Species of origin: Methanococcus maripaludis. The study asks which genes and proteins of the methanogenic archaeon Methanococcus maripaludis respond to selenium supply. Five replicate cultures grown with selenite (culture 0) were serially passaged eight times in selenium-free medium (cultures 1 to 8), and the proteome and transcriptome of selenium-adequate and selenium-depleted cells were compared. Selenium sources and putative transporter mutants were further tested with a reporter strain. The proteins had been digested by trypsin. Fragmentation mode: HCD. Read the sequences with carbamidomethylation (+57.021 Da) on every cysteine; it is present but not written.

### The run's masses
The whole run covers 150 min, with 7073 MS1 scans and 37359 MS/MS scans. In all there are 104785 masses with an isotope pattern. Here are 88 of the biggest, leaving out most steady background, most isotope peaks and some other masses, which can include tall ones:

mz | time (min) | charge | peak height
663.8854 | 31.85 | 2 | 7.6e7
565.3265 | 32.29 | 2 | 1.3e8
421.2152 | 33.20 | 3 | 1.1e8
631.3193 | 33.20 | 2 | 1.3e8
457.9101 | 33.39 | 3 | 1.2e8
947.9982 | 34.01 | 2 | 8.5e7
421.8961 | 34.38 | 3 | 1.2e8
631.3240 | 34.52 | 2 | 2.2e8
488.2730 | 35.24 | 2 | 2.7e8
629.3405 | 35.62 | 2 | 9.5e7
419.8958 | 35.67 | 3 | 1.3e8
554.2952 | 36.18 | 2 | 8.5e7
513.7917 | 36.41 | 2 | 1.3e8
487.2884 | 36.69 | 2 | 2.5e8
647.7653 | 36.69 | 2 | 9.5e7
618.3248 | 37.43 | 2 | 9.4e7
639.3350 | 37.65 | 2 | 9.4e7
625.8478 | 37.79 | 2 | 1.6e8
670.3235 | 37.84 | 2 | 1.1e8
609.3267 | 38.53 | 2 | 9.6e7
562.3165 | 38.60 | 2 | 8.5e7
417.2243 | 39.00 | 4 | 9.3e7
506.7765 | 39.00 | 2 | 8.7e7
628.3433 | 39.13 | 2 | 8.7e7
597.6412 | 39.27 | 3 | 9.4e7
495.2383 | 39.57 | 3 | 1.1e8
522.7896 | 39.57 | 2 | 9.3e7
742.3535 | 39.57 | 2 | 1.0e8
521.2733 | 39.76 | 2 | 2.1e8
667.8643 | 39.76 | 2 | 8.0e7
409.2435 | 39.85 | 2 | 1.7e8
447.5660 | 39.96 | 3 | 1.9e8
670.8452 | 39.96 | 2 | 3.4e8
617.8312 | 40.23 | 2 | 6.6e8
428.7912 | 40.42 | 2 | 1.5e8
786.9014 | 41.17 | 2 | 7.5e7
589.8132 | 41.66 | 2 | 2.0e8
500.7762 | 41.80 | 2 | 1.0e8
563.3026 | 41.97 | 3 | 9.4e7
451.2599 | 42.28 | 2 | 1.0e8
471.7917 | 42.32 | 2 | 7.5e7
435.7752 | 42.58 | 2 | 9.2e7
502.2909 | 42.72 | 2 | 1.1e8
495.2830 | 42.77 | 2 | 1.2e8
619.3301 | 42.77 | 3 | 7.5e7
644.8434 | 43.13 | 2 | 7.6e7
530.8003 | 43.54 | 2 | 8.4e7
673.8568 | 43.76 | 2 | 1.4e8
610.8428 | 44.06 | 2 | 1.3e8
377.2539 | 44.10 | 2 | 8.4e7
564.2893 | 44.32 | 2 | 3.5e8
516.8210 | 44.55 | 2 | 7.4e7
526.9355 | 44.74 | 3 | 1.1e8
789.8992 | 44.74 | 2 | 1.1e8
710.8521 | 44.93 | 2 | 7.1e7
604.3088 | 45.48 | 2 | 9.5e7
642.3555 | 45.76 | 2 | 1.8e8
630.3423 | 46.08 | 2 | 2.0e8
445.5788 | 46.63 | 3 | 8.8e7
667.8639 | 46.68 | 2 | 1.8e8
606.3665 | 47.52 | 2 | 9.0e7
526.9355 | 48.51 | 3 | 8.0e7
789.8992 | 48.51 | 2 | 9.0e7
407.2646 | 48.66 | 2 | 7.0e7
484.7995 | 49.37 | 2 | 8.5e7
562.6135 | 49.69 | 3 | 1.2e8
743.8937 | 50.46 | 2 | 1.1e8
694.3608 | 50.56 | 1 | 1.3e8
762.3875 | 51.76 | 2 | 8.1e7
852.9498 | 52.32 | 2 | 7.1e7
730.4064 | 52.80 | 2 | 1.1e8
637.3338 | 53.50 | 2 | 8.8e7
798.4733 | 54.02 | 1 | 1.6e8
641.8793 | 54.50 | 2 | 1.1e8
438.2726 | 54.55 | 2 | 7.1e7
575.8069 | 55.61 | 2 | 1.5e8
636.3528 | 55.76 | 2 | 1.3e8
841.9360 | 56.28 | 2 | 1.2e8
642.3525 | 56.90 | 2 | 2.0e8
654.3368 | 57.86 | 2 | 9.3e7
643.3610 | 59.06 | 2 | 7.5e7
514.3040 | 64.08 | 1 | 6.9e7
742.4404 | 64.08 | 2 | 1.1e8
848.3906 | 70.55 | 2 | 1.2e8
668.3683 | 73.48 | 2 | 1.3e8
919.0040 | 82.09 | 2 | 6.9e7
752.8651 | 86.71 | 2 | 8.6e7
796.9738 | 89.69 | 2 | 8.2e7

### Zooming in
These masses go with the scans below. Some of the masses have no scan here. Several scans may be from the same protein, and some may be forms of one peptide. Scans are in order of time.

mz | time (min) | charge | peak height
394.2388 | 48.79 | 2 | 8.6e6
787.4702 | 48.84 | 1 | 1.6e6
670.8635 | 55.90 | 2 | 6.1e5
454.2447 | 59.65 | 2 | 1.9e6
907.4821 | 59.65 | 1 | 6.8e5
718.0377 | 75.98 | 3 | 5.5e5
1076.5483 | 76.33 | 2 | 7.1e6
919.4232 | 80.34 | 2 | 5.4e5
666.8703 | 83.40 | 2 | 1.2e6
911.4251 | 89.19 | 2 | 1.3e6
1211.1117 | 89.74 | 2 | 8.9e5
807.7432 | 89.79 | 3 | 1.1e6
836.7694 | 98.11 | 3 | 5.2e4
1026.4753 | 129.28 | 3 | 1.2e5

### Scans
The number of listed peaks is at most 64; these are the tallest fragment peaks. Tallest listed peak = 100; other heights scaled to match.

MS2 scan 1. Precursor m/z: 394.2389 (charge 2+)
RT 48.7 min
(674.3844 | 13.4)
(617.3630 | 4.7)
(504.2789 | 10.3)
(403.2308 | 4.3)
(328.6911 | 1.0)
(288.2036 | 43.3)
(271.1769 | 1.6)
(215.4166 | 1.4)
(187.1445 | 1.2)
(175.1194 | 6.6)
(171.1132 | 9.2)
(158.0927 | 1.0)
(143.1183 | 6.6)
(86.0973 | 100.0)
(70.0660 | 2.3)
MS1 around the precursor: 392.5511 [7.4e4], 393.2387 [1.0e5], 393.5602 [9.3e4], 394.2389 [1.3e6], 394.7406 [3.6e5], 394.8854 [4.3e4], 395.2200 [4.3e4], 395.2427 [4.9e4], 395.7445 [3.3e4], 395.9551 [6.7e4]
Peptide candidates:
1) LGLTDIR	confident
Source protein: Phenylalanine--tRNA ligase alpha subunit (pheS, A0A2L1CBI2)
Fragment matches:
86.0973 immonium L/I
143.1183 a2
158.0927 y1-NH3
171.1132 b2
175.1194 y1
271.1769 y2-NH3
288.2036 y2
328.6911 y6-H2O++
403.2308 y3
504.2789 y4
617.3630 y5
674.3844 y6

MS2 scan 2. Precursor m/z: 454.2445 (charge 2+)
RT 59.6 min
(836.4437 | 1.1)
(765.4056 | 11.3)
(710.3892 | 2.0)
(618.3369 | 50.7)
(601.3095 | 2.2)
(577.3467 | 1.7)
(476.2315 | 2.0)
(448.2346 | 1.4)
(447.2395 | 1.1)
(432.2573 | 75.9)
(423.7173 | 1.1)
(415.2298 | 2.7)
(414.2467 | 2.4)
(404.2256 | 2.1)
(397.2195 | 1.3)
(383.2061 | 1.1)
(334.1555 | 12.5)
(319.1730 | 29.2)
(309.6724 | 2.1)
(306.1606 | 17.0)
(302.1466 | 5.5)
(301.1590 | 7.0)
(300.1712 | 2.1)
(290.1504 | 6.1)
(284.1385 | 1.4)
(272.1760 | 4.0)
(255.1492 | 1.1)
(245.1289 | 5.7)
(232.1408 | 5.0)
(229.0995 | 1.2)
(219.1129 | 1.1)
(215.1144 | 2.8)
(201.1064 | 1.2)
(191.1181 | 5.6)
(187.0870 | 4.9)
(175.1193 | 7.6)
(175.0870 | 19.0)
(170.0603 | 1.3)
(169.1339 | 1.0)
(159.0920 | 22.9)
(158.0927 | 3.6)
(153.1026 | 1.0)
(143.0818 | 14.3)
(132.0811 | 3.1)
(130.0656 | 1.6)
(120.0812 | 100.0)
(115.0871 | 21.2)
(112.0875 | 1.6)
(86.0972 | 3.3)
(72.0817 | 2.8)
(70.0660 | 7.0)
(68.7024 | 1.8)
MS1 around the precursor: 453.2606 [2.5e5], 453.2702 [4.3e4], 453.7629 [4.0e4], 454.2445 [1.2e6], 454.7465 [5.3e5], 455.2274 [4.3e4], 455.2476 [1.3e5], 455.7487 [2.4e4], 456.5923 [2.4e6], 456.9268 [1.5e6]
Peptide candidates:
1) AAFWLSGR	confident
Source protein: Phenylalanine--tRNA ligase alpha subunit (pheS, A0A2L1CBI2)
Fragment matches:
86.0972 immonium L/I
112.0875 immonium R-NH3
115.0871 a2
120.0812 immonium F
143.0818 b2
158.0927 y1-NH3
159.0920 immonium W
175.1193 y1
191.1181 int. AF-CO
215.1144 y2-NH3
219.1129 int. AF
232.1408 y2
272.1760 int. WL-CO
290.1504 b3
300.1712 int. WL
301.1590 y3-H2O
302.1466 y3-NH3
306.1606 int. FW-CO
309.6724 y5++
319.1730 y3
334.1555 int. FW
383.2061 y6++
414.2467 y4-H2O
415.2298 y4-NH3
432.2573 y4
447.2395 int. FWL
448.2346 a4
476.2315 b4
601.3095 y5-NH3
618.3369 y5
765.4056 y6
836.4437 y7

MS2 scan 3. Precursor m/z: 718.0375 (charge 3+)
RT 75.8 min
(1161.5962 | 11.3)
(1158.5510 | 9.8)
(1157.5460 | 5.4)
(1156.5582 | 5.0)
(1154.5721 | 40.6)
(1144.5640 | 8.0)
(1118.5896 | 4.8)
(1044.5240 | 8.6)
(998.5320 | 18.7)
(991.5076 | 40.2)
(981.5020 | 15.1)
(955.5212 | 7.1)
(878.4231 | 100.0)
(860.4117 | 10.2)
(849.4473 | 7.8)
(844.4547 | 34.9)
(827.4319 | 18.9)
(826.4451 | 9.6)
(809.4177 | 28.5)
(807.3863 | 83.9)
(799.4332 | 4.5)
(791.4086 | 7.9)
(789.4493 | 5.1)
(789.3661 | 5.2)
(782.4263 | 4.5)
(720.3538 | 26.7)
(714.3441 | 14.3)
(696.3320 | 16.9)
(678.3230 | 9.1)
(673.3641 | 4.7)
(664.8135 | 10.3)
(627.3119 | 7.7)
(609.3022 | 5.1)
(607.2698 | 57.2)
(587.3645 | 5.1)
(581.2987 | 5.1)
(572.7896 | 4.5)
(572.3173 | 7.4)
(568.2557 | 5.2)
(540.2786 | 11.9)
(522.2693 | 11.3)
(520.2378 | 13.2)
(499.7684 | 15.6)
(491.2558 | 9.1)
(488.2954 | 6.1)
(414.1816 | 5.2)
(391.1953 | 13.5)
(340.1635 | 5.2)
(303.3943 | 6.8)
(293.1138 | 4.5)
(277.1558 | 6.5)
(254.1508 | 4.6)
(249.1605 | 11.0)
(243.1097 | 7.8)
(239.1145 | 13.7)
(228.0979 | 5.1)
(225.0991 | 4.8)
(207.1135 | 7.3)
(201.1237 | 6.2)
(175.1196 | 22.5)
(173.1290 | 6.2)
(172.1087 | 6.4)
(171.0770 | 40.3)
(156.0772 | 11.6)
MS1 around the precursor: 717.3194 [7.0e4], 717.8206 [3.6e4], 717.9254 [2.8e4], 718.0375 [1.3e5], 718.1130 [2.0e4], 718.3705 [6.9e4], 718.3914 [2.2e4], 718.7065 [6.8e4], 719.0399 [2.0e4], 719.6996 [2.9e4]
Peptide candidates:
1) THTTVSSIK[Carbamyl]YLASLSESER	probable
Source protein: Phenylalanine--tRNA ligase alpha subunit (pheS, A0A2L1CBI2)
Fragment matches:
173.1290 int. TV-CO
175.1196 y1
201.1237 int. TV
239.1145 b2
249.1605 int. YL-CO
277.1558 int. YL
340.1635 b3
391.1953 y3
491.2558 b9-NH3++
499.7684 b9++
520.2378 y4
522.2693 b5-H2O
540.2786 b5
572.7896 b10-NH3++
581.2987 b10++
607.2698 y5
609.3022 b6-H2O
627.3119 b6
673.3641 b12++
696.3320 b7-H2O
714.3441 b7
720.3538 y6
799.4332 a8
807.3863 y7
809.4177 b8-H2O
827.4319 b8
860.4117 y8-H2O
878.4231 y8
981.5020 b9-NH3
991.5076 y9
998.5320 b9
1144.5640 b10-NH3
1154.5721 y10
1161.5962 b10

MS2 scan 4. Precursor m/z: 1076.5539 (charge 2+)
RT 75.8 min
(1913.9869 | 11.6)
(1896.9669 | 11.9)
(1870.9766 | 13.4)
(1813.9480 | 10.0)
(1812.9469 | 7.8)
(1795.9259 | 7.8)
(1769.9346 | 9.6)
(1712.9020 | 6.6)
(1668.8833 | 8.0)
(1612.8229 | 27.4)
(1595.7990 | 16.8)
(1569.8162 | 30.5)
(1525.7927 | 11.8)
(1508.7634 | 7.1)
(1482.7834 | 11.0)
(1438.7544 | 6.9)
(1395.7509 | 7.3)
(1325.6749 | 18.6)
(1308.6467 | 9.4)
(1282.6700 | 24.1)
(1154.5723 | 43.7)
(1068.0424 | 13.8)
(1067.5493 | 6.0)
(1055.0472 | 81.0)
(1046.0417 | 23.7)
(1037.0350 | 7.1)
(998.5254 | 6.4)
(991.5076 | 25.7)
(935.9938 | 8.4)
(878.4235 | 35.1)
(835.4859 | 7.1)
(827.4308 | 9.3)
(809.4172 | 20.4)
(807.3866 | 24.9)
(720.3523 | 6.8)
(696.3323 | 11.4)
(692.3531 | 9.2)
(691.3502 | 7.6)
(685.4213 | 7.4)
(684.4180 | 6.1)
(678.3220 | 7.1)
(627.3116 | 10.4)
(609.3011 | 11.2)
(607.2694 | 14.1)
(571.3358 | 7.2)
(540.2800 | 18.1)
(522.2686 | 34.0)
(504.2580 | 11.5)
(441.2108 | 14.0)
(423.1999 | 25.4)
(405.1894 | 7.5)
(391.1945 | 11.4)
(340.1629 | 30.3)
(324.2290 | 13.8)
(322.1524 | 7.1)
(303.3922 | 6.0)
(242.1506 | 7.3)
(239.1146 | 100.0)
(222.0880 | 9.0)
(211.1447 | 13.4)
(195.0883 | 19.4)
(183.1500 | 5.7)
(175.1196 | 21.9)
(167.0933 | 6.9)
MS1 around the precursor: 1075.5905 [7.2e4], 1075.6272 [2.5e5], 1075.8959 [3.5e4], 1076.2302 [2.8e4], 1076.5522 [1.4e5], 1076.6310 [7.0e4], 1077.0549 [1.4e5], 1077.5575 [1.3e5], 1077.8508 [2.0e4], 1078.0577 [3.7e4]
The same neutral mass as scan 3, at another charge and at about the same time. The peaks in common include scan 3's y1, y3, y5, y6, y7, y8, y9 and y10.
Peptide candidates:
1) THTTVSSIK[Carbamyl]YLASLSESER	probable
Source protein: Phenylalanine--tRNA ligase alpha subunit (pheS, A0A2L1CBI2)
Fragment matches:
175.1196 y1
239.1146 b2
322.1524 b3-H2O
340.1629 b3
391.1945 y3
423.1999 b4-H2O
441.2108 b4
522.2686 b5-H2O
540.2800 b5
607.2694 y5
609.3011 b6-H2O
627.3116 b6
696.3323 b7-H2O
720.3523 y6
807.3866 y7
809.4172 b8-H2O
827.4308 b8
878.4235 y8
991.5076 y9
998.5254 b9
1067.5493 parent-H2O++
1068.0424 parent-NH3++
1154.5723 y10
1308.6467 y11-NH3
1325.6749 y11
1438.7544 y12
1508.7634 y13-NH3
1525.7927 y13
1595.7990 y14-NH3
1612.8229 y14
1795.9259 y16-NH3
1812.9469 y16
1813.9480 y16 isotope
1896.9669 y17-NH3
1913.9869 y17

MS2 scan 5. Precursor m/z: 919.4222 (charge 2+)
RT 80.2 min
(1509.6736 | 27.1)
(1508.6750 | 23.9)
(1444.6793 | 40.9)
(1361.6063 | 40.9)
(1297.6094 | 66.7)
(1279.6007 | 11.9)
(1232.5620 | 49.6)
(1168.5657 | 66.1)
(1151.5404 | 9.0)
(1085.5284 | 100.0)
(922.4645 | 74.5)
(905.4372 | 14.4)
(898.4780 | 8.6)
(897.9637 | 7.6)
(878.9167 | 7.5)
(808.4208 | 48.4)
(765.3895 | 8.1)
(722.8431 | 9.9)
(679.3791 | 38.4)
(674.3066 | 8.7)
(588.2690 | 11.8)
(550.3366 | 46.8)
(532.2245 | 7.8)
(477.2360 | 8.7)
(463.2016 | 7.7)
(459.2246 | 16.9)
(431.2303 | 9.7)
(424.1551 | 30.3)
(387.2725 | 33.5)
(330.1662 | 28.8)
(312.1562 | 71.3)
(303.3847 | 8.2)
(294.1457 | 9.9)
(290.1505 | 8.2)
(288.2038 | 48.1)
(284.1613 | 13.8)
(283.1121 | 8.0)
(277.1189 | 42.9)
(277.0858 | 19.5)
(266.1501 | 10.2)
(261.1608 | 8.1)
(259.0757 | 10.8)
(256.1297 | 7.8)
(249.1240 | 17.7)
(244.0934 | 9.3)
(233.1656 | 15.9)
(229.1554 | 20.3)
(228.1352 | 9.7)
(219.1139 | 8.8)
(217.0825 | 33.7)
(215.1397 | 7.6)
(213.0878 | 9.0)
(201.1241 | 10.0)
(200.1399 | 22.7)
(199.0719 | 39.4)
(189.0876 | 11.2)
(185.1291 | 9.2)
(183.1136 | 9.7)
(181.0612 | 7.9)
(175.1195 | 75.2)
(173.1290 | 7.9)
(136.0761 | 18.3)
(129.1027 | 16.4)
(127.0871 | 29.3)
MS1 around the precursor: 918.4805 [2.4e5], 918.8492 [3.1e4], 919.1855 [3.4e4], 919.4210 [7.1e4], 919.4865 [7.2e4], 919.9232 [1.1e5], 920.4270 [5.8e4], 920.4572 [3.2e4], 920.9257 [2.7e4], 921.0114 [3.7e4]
Peptide candidates:
1) ESIFEM[Oxidation]YNEEYVLR	possible
2) ESIFEM[Oxidation]YNEEYVIR	possible
Source protein: Putative transcriptional regulator (HNP86_001129, A0A7J9S034)
Fragment matches under the best match:
136.0761 immonium Y
173.1290 int. SI-CO
175.1195 y1
183.1136 int. SI-H2O
189.0876 a2
199.0719 b2-H2O
201.1241 int. SI
217.0825 b2
233.1656 int. IF-CO
244.0934 int. NE
249.1240 int. FE-CO
259.0757 int. EM[Oxidation]-H2O
261.1608 int. IF
277.0858 int. EM[Oxidation]
277.1189 int. FE
288.2038 y2
312.1562 b3-H2O
330.1662 b3
387.2725 y3
424.1551 int. FEM[Oxidation]
459.2246 b4-H2O
477.2360 b4
550.3366 y4
588.2690 b5-H2O
679.3791 y5
808.4208 y6
905.4372 y7-NH3
922.4645 y7
1085.5284 y8
1168.5657 y9-CH4SO
1232.5620 y9
1297.6094 y10-CH4SO
1361.6063 y10
1444.6793 y11-CH4SO
1508.6750 y11
1509.6736 y11 isotope

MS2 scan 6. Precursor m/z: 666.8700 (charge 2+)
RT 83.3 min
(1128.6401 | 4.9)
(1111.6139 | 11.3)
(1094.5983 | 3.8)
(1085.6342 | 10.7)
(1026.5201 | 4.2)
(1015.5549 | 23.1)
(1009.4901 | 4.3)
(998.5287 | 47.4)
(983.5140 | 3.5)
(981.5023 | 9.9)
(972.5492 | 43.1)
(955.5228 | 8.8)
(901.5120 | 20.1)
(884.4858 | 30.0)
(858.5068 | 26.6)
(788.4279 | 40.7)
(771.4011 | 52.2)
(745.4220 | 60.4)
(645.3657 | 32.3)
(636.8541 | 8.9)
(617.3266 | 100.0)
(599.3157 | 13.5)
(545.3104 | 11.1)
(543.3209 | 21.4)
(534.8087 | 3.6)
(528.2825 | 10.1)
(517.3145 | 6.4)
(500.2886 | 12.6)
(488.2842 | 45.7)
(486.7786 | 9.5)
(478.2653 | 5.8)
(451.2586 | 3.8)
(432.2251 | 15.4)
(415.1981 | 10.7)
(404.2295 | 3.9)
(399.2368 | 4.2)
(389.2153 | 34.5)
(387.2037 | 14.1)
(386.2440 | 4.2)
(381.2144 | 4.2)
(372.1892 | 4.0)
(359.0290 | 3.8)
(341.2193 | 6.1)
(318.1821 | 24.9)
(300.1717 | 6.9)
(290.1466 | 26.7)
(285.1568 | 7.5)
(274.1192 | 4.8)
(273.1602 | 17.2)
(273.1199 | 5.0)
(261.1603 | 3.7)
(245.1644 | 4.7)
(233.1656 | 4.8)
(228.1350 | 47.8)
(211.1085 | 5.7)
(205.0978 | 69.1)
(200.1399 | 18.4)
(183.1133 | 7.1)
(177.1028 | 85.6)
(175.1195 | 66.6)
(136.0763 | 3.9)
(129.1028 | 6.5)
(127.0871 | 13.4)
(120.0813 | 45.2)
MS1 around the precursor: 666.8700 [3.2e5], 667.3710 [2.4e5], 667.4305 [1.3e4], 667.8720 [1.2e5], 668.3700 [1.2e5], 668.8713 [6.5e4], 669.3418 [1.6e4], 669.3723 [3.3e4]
Peptide candidates:
1) GFLNLK[Carbamyl]EVVDR	probable
Source protein: Phenylalanine--tRNA ligase alpha subunit (pheS, A0A2L1CBI2)
Fragment matches:
120.0813 immonium F
175.1195 y1
177.1028 a2
200.1399 int. LN-CO
205.0978 b2
228.1350 int. LN
233.1656 int. FL-CO
261.1603 int. FL
273.1199 y2-NH3
290.1466 y2
300.1717 b3-H2O
318.1821 b3
341.2193 int. LNL
372.1892 y3-NH3
389.2153 y3
399.2368 int. NLK[Carbamyl]
404.2295 a4
415.1981 b4-NH3
432.2251 b4
451.2586 y7++
488.2842 y4
517.3145 a5
528.2825 b5-NH3
545.3104 b5
599.3157 y5-H2O
617.3266 y5
771.4011 y6-NH3
788.4279 y6
884.4858 y7-NH3
901.5120 y7
998.5287 y8-NH3
1015.5549 y8
1111.6139 y9-NH3
1128.6401 y9

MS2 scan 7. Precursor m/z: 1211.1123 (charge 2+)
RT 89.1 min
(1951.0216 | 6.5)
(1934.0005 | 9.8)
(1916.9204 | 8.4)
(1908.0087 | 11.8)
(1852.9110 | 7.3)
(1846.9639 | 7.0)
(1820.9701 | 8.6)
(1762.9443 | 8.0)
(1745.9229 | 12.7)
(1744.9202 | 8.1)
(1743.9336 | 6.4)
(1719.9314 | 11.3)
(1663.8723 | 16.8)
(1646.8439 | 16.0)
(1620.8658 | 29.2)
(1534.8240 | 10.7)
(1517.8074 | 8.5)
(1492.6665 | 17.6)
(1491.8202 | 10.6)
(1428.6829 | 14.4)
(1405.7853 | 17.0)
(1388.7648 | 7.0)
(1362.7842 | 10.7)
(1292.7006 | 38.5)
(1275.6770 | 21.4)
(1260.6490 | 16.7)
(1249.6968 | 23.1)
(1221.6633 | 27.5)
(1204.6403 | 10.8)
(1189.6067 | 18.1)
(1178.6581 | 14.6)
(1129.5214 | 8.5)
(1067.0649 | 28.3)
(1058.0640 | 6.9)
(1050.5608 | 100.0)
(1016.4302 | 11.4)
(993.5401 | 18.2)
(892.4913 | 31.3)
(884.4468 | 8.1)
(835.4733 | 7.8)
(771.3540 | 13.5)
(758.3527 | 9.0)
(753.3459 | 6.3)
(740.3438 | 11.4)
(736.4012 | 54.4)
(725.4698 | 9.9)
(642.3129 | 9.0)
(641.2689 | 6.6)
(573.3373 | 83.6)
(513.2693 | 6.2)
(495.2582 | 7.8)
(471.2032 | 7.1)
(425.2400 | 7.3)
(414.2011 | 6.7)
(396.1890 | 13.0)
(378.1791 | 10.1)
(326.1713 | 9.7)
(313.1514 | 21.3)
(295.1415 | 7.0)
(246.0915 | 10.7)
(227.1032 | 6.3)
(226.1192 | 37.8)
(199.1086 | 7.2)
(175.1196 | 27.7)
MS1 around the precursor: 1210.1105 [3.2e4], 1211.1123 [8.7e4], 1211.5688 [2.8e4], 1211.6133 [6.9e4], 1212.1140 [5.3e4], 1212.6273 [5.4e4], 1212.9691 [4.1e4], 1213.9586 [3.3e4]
Peptide candidates:
1) MNPQSTVEEIAK[Carbamyl]GTGVYPSTIR	probable
Source protein: Putative transcriptional regulator (HNP86_001129, A0A7J9S034)
Fragment matches:
175.1196 y1
226.1192 int. PQ
246.0915 b2
295.1415 int. PQS-H2O
313.1514 int. PQS
414.2011 int. PQST
471.2032 b4
513.2693 int. PQSTV
573.3373 y5
641.2689 b6-H2O
642.3129 int. PQSTVE
736.4012 y6
740.3438 b7-H2O
758.3527 b7
835.4733 y7
892.4913 y8
993.5401 y9
1016.4302 b9
1050.5608 y10
1129.5214 b10
1204.6403 y11-NH3
1221.6633 y11
1275.6770 y12-NH3
1292.7006 y12
1388.7648 y13-NH3
1405.7853 y13
1428.6829 b13
1517.8074 y14-NH3
1534.8240 y14
1646.8439 y15-NH3
1663.8723 y15
1744.9202 y16-H2O
1745.9229 y16-NH3
1762.9443 y16
1846.9639 y17-NH3
1934.0005 y18-NH3
1951.0216 y18

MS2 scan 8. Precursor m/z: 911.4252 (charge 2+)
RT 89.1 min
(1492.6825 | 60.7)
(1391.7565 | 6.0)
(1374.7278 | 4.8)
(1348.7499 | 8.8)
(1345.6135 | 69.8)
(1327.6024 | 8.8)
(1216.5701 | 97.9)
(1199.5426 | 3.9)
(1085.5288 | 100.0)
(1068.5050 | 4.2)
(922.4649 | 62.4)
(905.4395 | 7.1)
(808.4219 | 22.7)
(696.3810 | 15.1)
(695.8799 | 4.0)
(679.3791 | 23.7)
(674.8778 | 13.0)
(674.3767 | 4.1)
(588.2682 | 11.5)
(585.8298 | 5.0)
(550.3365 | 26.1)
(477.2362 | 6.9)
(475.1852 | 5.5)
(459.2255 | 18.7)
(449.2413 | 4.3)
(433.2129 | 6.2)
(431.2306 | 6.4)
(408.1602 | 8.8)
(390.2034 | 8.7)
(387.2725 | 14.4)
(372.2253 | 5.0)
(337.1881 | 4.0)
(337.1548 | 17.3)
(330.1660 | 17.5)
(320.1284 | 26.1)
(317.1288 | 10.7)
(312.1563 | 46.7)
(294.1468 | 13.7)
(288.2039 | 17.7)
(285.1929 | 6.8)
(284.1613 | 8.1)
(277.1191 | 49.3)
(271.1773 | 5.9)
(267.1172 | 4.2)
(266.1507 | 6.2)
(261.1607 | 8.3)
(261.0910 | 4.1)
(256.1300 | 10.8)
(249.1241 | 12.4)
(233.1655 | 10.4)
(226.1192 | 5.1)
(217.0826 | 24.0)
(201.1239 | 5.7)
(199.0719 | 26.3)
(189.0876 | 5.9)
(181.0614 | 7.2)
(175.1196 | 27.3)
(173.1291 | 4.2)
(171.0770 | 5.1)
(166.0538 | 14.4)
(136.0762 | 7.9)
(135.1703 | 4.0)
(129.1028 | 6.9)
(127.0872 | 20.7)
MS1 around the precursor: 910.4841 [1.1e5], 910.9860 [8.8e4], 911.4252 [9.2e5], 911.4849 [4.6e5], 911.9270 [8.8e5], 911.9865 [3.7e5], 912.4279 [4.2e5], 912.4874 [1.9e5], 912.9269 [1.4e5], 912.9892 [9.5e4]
Peptide candidates:
1) ESIFEMYNEEYVLR	possible
2) ESIFEMYNEEYVIR	possible
Source protein: Putative transcriptional regulator (HNP86_001129, A0A7J9S034)
Fragment matches under the best match:
136.0762 immonium Y
173.1291 int. SI-CO
175.1196 y1
189.0876 a2
199.0719 b2-H2O
201.1239 int. SI
217.0826 b2
233.1655 int. IF-CO
249.1241 int. FE-CO
261.0910 int. EM
261.1607 int. IF
271.1773 y2-NH3
277.1191 int. FE
288.2039 y2
312.1563 b3-H2O
330.1660 b3
387.2725 y3
390.2034 int. IFE
408.1602 int. FEM
449.2413 a4
459.2255 b4-H2O
477.2362 b4
550.3365 y4
588.2682 b5-H2O
679.3791 y5
808.4219 y6
905.4395 y7-NH3
922.4649 y7
1068.5050 y8-NH3
1085.5288 y8
1199.5426 y9-NH3
1216.5701 y9
1327.6024 y10-H2O
1345.6135 y10
1492.6825 y11

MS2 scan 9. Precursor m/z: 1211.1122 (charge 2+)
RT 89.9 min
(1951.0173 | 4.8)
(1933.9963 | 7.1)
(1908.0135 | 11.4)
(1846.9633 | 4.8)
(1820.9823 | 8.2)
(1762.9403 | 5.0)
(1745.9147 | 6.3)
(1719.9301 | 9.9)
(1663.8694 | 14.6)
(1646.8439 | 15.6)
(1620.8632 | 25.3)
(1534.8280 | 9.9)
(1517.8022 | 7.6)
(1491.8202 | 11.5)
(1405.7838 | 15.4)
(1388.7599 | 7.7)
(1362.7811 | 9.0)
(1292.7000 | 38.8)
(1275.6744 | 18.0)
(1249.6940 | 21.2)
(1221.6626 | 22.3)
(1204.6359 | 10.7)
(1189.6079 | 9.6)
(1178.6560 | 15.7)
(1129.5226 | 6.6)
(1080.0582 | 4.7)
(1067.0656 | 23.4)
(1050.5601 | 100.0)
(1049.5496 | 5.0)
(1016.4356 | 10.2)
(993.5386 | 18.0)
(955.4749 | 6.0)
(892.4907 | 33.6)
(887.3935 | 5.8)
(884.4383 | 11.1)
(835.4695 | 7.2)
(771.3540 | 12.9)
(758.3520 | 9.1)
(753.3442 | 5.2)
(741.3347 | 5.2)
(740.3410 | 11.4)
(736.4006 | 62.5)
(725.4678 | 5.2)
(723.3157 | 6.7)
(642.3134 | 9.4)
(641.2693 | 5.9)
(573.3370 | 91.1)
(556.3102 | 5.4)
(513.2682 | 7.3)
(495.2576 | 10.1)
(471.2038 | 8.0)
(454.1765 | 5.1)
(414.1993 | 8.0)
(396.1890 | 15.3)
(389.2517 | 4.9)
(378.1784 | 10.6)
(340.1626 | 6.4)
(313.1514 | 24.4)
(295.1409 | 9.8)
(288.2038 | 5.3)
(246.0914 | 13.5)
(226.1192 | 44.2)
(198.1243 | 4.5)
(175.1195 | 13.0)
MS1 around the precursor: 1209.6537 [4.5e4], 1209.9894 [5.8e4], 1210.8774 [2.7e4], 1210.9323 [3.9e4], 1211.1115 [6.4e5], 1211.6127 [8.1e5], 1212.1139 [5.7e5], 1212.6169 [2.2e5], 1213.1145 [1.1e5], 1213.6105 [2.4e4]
The same precursor as scan 7. The peaks in common include scan 7's y10, y11, y12, y13, y14, y15, y16 and y18.
Peptide candidates:
1) MNPQSTVEEIAK[Carbamyl]GTGVYPSTIR	probable
Source protein: Putative transcriptional regulator (HNP86_001129, A0A7J9S034)
Fragment matches:
175.1195 y1
198.1243 int. PQ-CO
226.1192 int. PQ
246.0914 b2
288.2038 y2
295.1409 int. PQS-H2O
313.1514 int. PQS
340.1626 int. NPQ
389.2517 y3
414.1993 int. PQST
454.1765 b4-NH3
471.2038 b4
513.2682 int. PQSTV
556.3102 y5-NH3
573.3370 y5
641.2693 b6-H2O
642.3134 int. PQSTVE
736.4006 y6
740.3410 b7-H2O
758.3520 b7
835.4695 y7
887.3935 b8
892.4907 y8
993.5386 y9
1016.4356 b9
1050.5601 y10
1080.0582 y20-NH3++
1129.5226 b10
1204.6359 y11-NH3
1221.6626 y11
1275.6744 y12-NH3
1292.7000 y12
1388.7599 y13-NH3
1405.7838 y13
1517.8022 y14-NH3
1534.8280 y14
1646.8439 y15-NH3
1663.8694 y15
1745.9147 y16-NH3
1762.9403 y16
1846.9633 y17-NH3
1933.9963 y18-NH3
1951.0173 y18

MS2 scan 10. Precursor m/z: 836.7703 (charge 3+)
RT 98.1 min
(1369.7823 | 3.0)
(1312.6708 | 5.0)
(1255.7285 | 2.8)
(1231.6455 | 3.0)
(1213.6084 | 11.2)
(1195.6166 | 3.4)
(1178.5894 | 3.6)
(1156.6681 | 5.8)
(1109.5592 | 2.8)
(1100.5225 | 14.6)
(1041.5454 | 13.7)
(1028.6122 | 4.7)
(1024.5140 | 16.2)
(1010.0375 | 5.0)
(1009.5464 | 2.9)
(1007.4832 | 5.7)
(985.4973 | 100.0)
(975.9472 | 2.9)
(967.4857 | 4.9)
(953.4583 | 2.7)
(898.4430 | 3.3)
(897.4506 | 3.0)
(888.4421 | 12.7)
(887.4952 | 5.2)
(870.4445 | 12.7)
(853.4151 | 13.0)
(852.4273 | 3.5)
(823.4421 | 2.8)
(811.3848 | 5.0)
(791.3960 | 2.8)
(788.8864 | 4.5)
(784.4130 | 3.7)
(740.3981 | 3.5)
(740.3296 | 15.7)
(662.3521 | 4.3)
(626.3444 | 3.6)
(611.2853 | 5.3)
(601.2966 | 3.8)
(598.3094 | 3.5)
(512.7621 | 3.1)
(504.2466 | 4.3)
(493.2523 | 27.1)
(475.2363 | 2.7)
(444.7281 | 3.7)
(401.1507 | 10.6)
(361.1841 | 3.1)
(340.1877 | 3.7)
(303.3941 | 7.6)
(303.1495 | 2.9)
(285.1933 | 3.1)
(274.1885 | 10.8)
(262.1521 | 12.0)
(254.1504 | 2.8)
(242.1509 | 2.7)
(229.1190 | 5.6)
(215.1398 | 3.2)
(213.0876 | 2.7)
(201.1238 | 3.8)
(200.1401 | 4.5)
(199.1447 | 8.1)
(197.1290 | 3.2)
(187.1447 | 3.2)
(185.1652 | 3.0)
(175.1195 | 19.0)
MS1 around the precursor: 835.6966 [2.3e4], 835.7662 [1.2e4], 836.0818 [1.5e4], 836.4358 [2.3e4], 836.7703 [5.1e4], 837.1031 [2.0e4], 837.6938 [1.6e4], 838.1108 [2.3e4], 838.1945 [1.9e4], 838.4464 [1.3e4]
Peptide candidates: unidentified

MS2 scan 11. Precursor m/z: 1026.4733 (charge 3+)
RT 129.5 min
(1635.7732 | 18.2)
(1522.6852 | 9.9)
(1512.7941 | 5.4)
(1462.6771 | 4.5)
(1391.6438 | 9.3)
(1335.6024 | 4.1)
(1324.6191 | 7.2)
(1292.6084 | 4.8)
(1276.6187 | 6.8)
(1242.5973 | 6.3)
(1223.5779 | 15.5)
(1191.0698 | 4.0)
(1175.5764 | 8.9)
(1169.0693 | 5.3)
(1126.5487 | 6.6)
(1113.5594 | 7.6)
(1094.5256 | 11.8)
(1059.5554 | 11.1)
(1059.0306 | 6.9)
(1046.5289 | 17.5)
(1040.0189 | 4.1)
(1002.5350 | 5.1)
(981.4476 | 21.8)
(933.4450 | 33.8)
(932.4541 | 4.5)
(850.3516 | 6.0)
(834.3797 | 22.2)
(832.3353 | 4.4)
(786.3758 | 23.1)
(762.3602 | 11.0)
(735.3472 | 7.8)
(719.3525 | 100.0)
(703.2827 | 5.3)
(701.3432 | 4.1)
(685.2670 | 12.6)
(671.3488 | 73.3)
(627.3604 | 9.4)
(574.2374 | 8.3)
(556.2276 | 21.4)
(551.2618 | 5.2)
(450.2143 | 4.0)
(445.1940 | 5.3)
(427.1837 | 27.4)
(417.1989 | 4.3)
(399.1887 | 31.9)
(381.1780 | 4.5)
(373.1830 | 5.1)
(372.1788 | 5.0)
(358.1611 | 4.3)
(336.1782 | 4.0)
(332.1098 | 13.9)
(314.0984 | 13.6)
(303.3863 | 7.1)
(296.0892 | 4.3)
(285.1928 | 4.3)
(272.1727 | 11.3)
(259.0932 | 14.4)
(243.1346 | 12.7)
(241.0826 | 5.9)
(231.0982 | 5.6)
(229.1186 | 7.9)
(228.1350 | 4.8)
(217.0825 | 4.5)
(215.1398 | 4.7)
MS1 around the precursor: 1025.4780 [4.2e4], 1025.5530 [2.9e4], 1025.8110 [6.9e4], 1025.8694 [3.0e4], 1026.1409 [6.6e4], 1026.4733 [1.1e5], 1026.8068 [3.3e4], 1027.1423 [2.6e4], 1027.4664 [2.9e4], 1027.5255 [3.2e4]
Peptide candidates: not identified

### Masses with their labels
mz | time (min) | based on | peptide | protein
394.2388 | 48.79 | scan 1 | LGLTDIR | pheS
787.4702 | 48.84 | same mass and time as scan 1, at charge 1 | LGLTDIR | pheS
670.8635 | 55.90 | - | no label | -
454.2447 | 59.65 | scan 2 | AAFWLSGR | pheS
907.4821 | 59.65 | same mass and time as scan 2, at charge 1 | AAFWLSGR | pheS
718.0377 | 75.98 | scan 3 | THTTVSSIK[Carbamyl]YLASLSESER | pheS
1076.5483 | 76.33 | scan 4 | THTTVSSIK[Carbamyl]YLASLSESER | pheS
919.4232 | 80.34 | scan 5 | ESIFEM[Oxidation]YNEEYVLR (I or L uncertain) | Putative transcriptional regulator (A0A7J9S034)
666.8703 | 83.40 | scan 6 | GFLNLK[Carbamyl]EVVDR | pheS
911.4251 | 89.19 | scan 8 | ESIFEMYNEEYVLR (I or L uncertain) | Putative transcriptional regulator (A0A7J9S034)
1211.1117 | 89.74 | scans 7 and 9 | MNPQSTVEEIAK[Carbamyl]GTGVYPSTIR | Putative transcriptional regulator (A0A7J9S034)
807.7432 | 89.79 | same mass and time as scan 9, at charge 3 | MNPQSTVEEIAK[Carbamyl]GTGVYPSTIR | Putative transcriptional regulator (A0A7J9S034)
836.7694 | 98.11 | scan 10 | no label | -
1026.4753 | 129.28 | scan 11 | no label | -

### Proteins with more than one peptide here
- Scans 1, 2, 3, 4 and 6: 4 peptides of Phenylalanine--tRNA ligase alpha subunit (pheS, A0A2L1CBI2). These scans cover residues 39-46, 166-176, 337-355 and 477-483 of its 501 residues.
- Scans 5, 7, 8 and 9: 2 peptides of Putative transcriptional regulator (HNP86_001129, A0A7J9S034). These scans cover residues 34-69 of its 132 residues.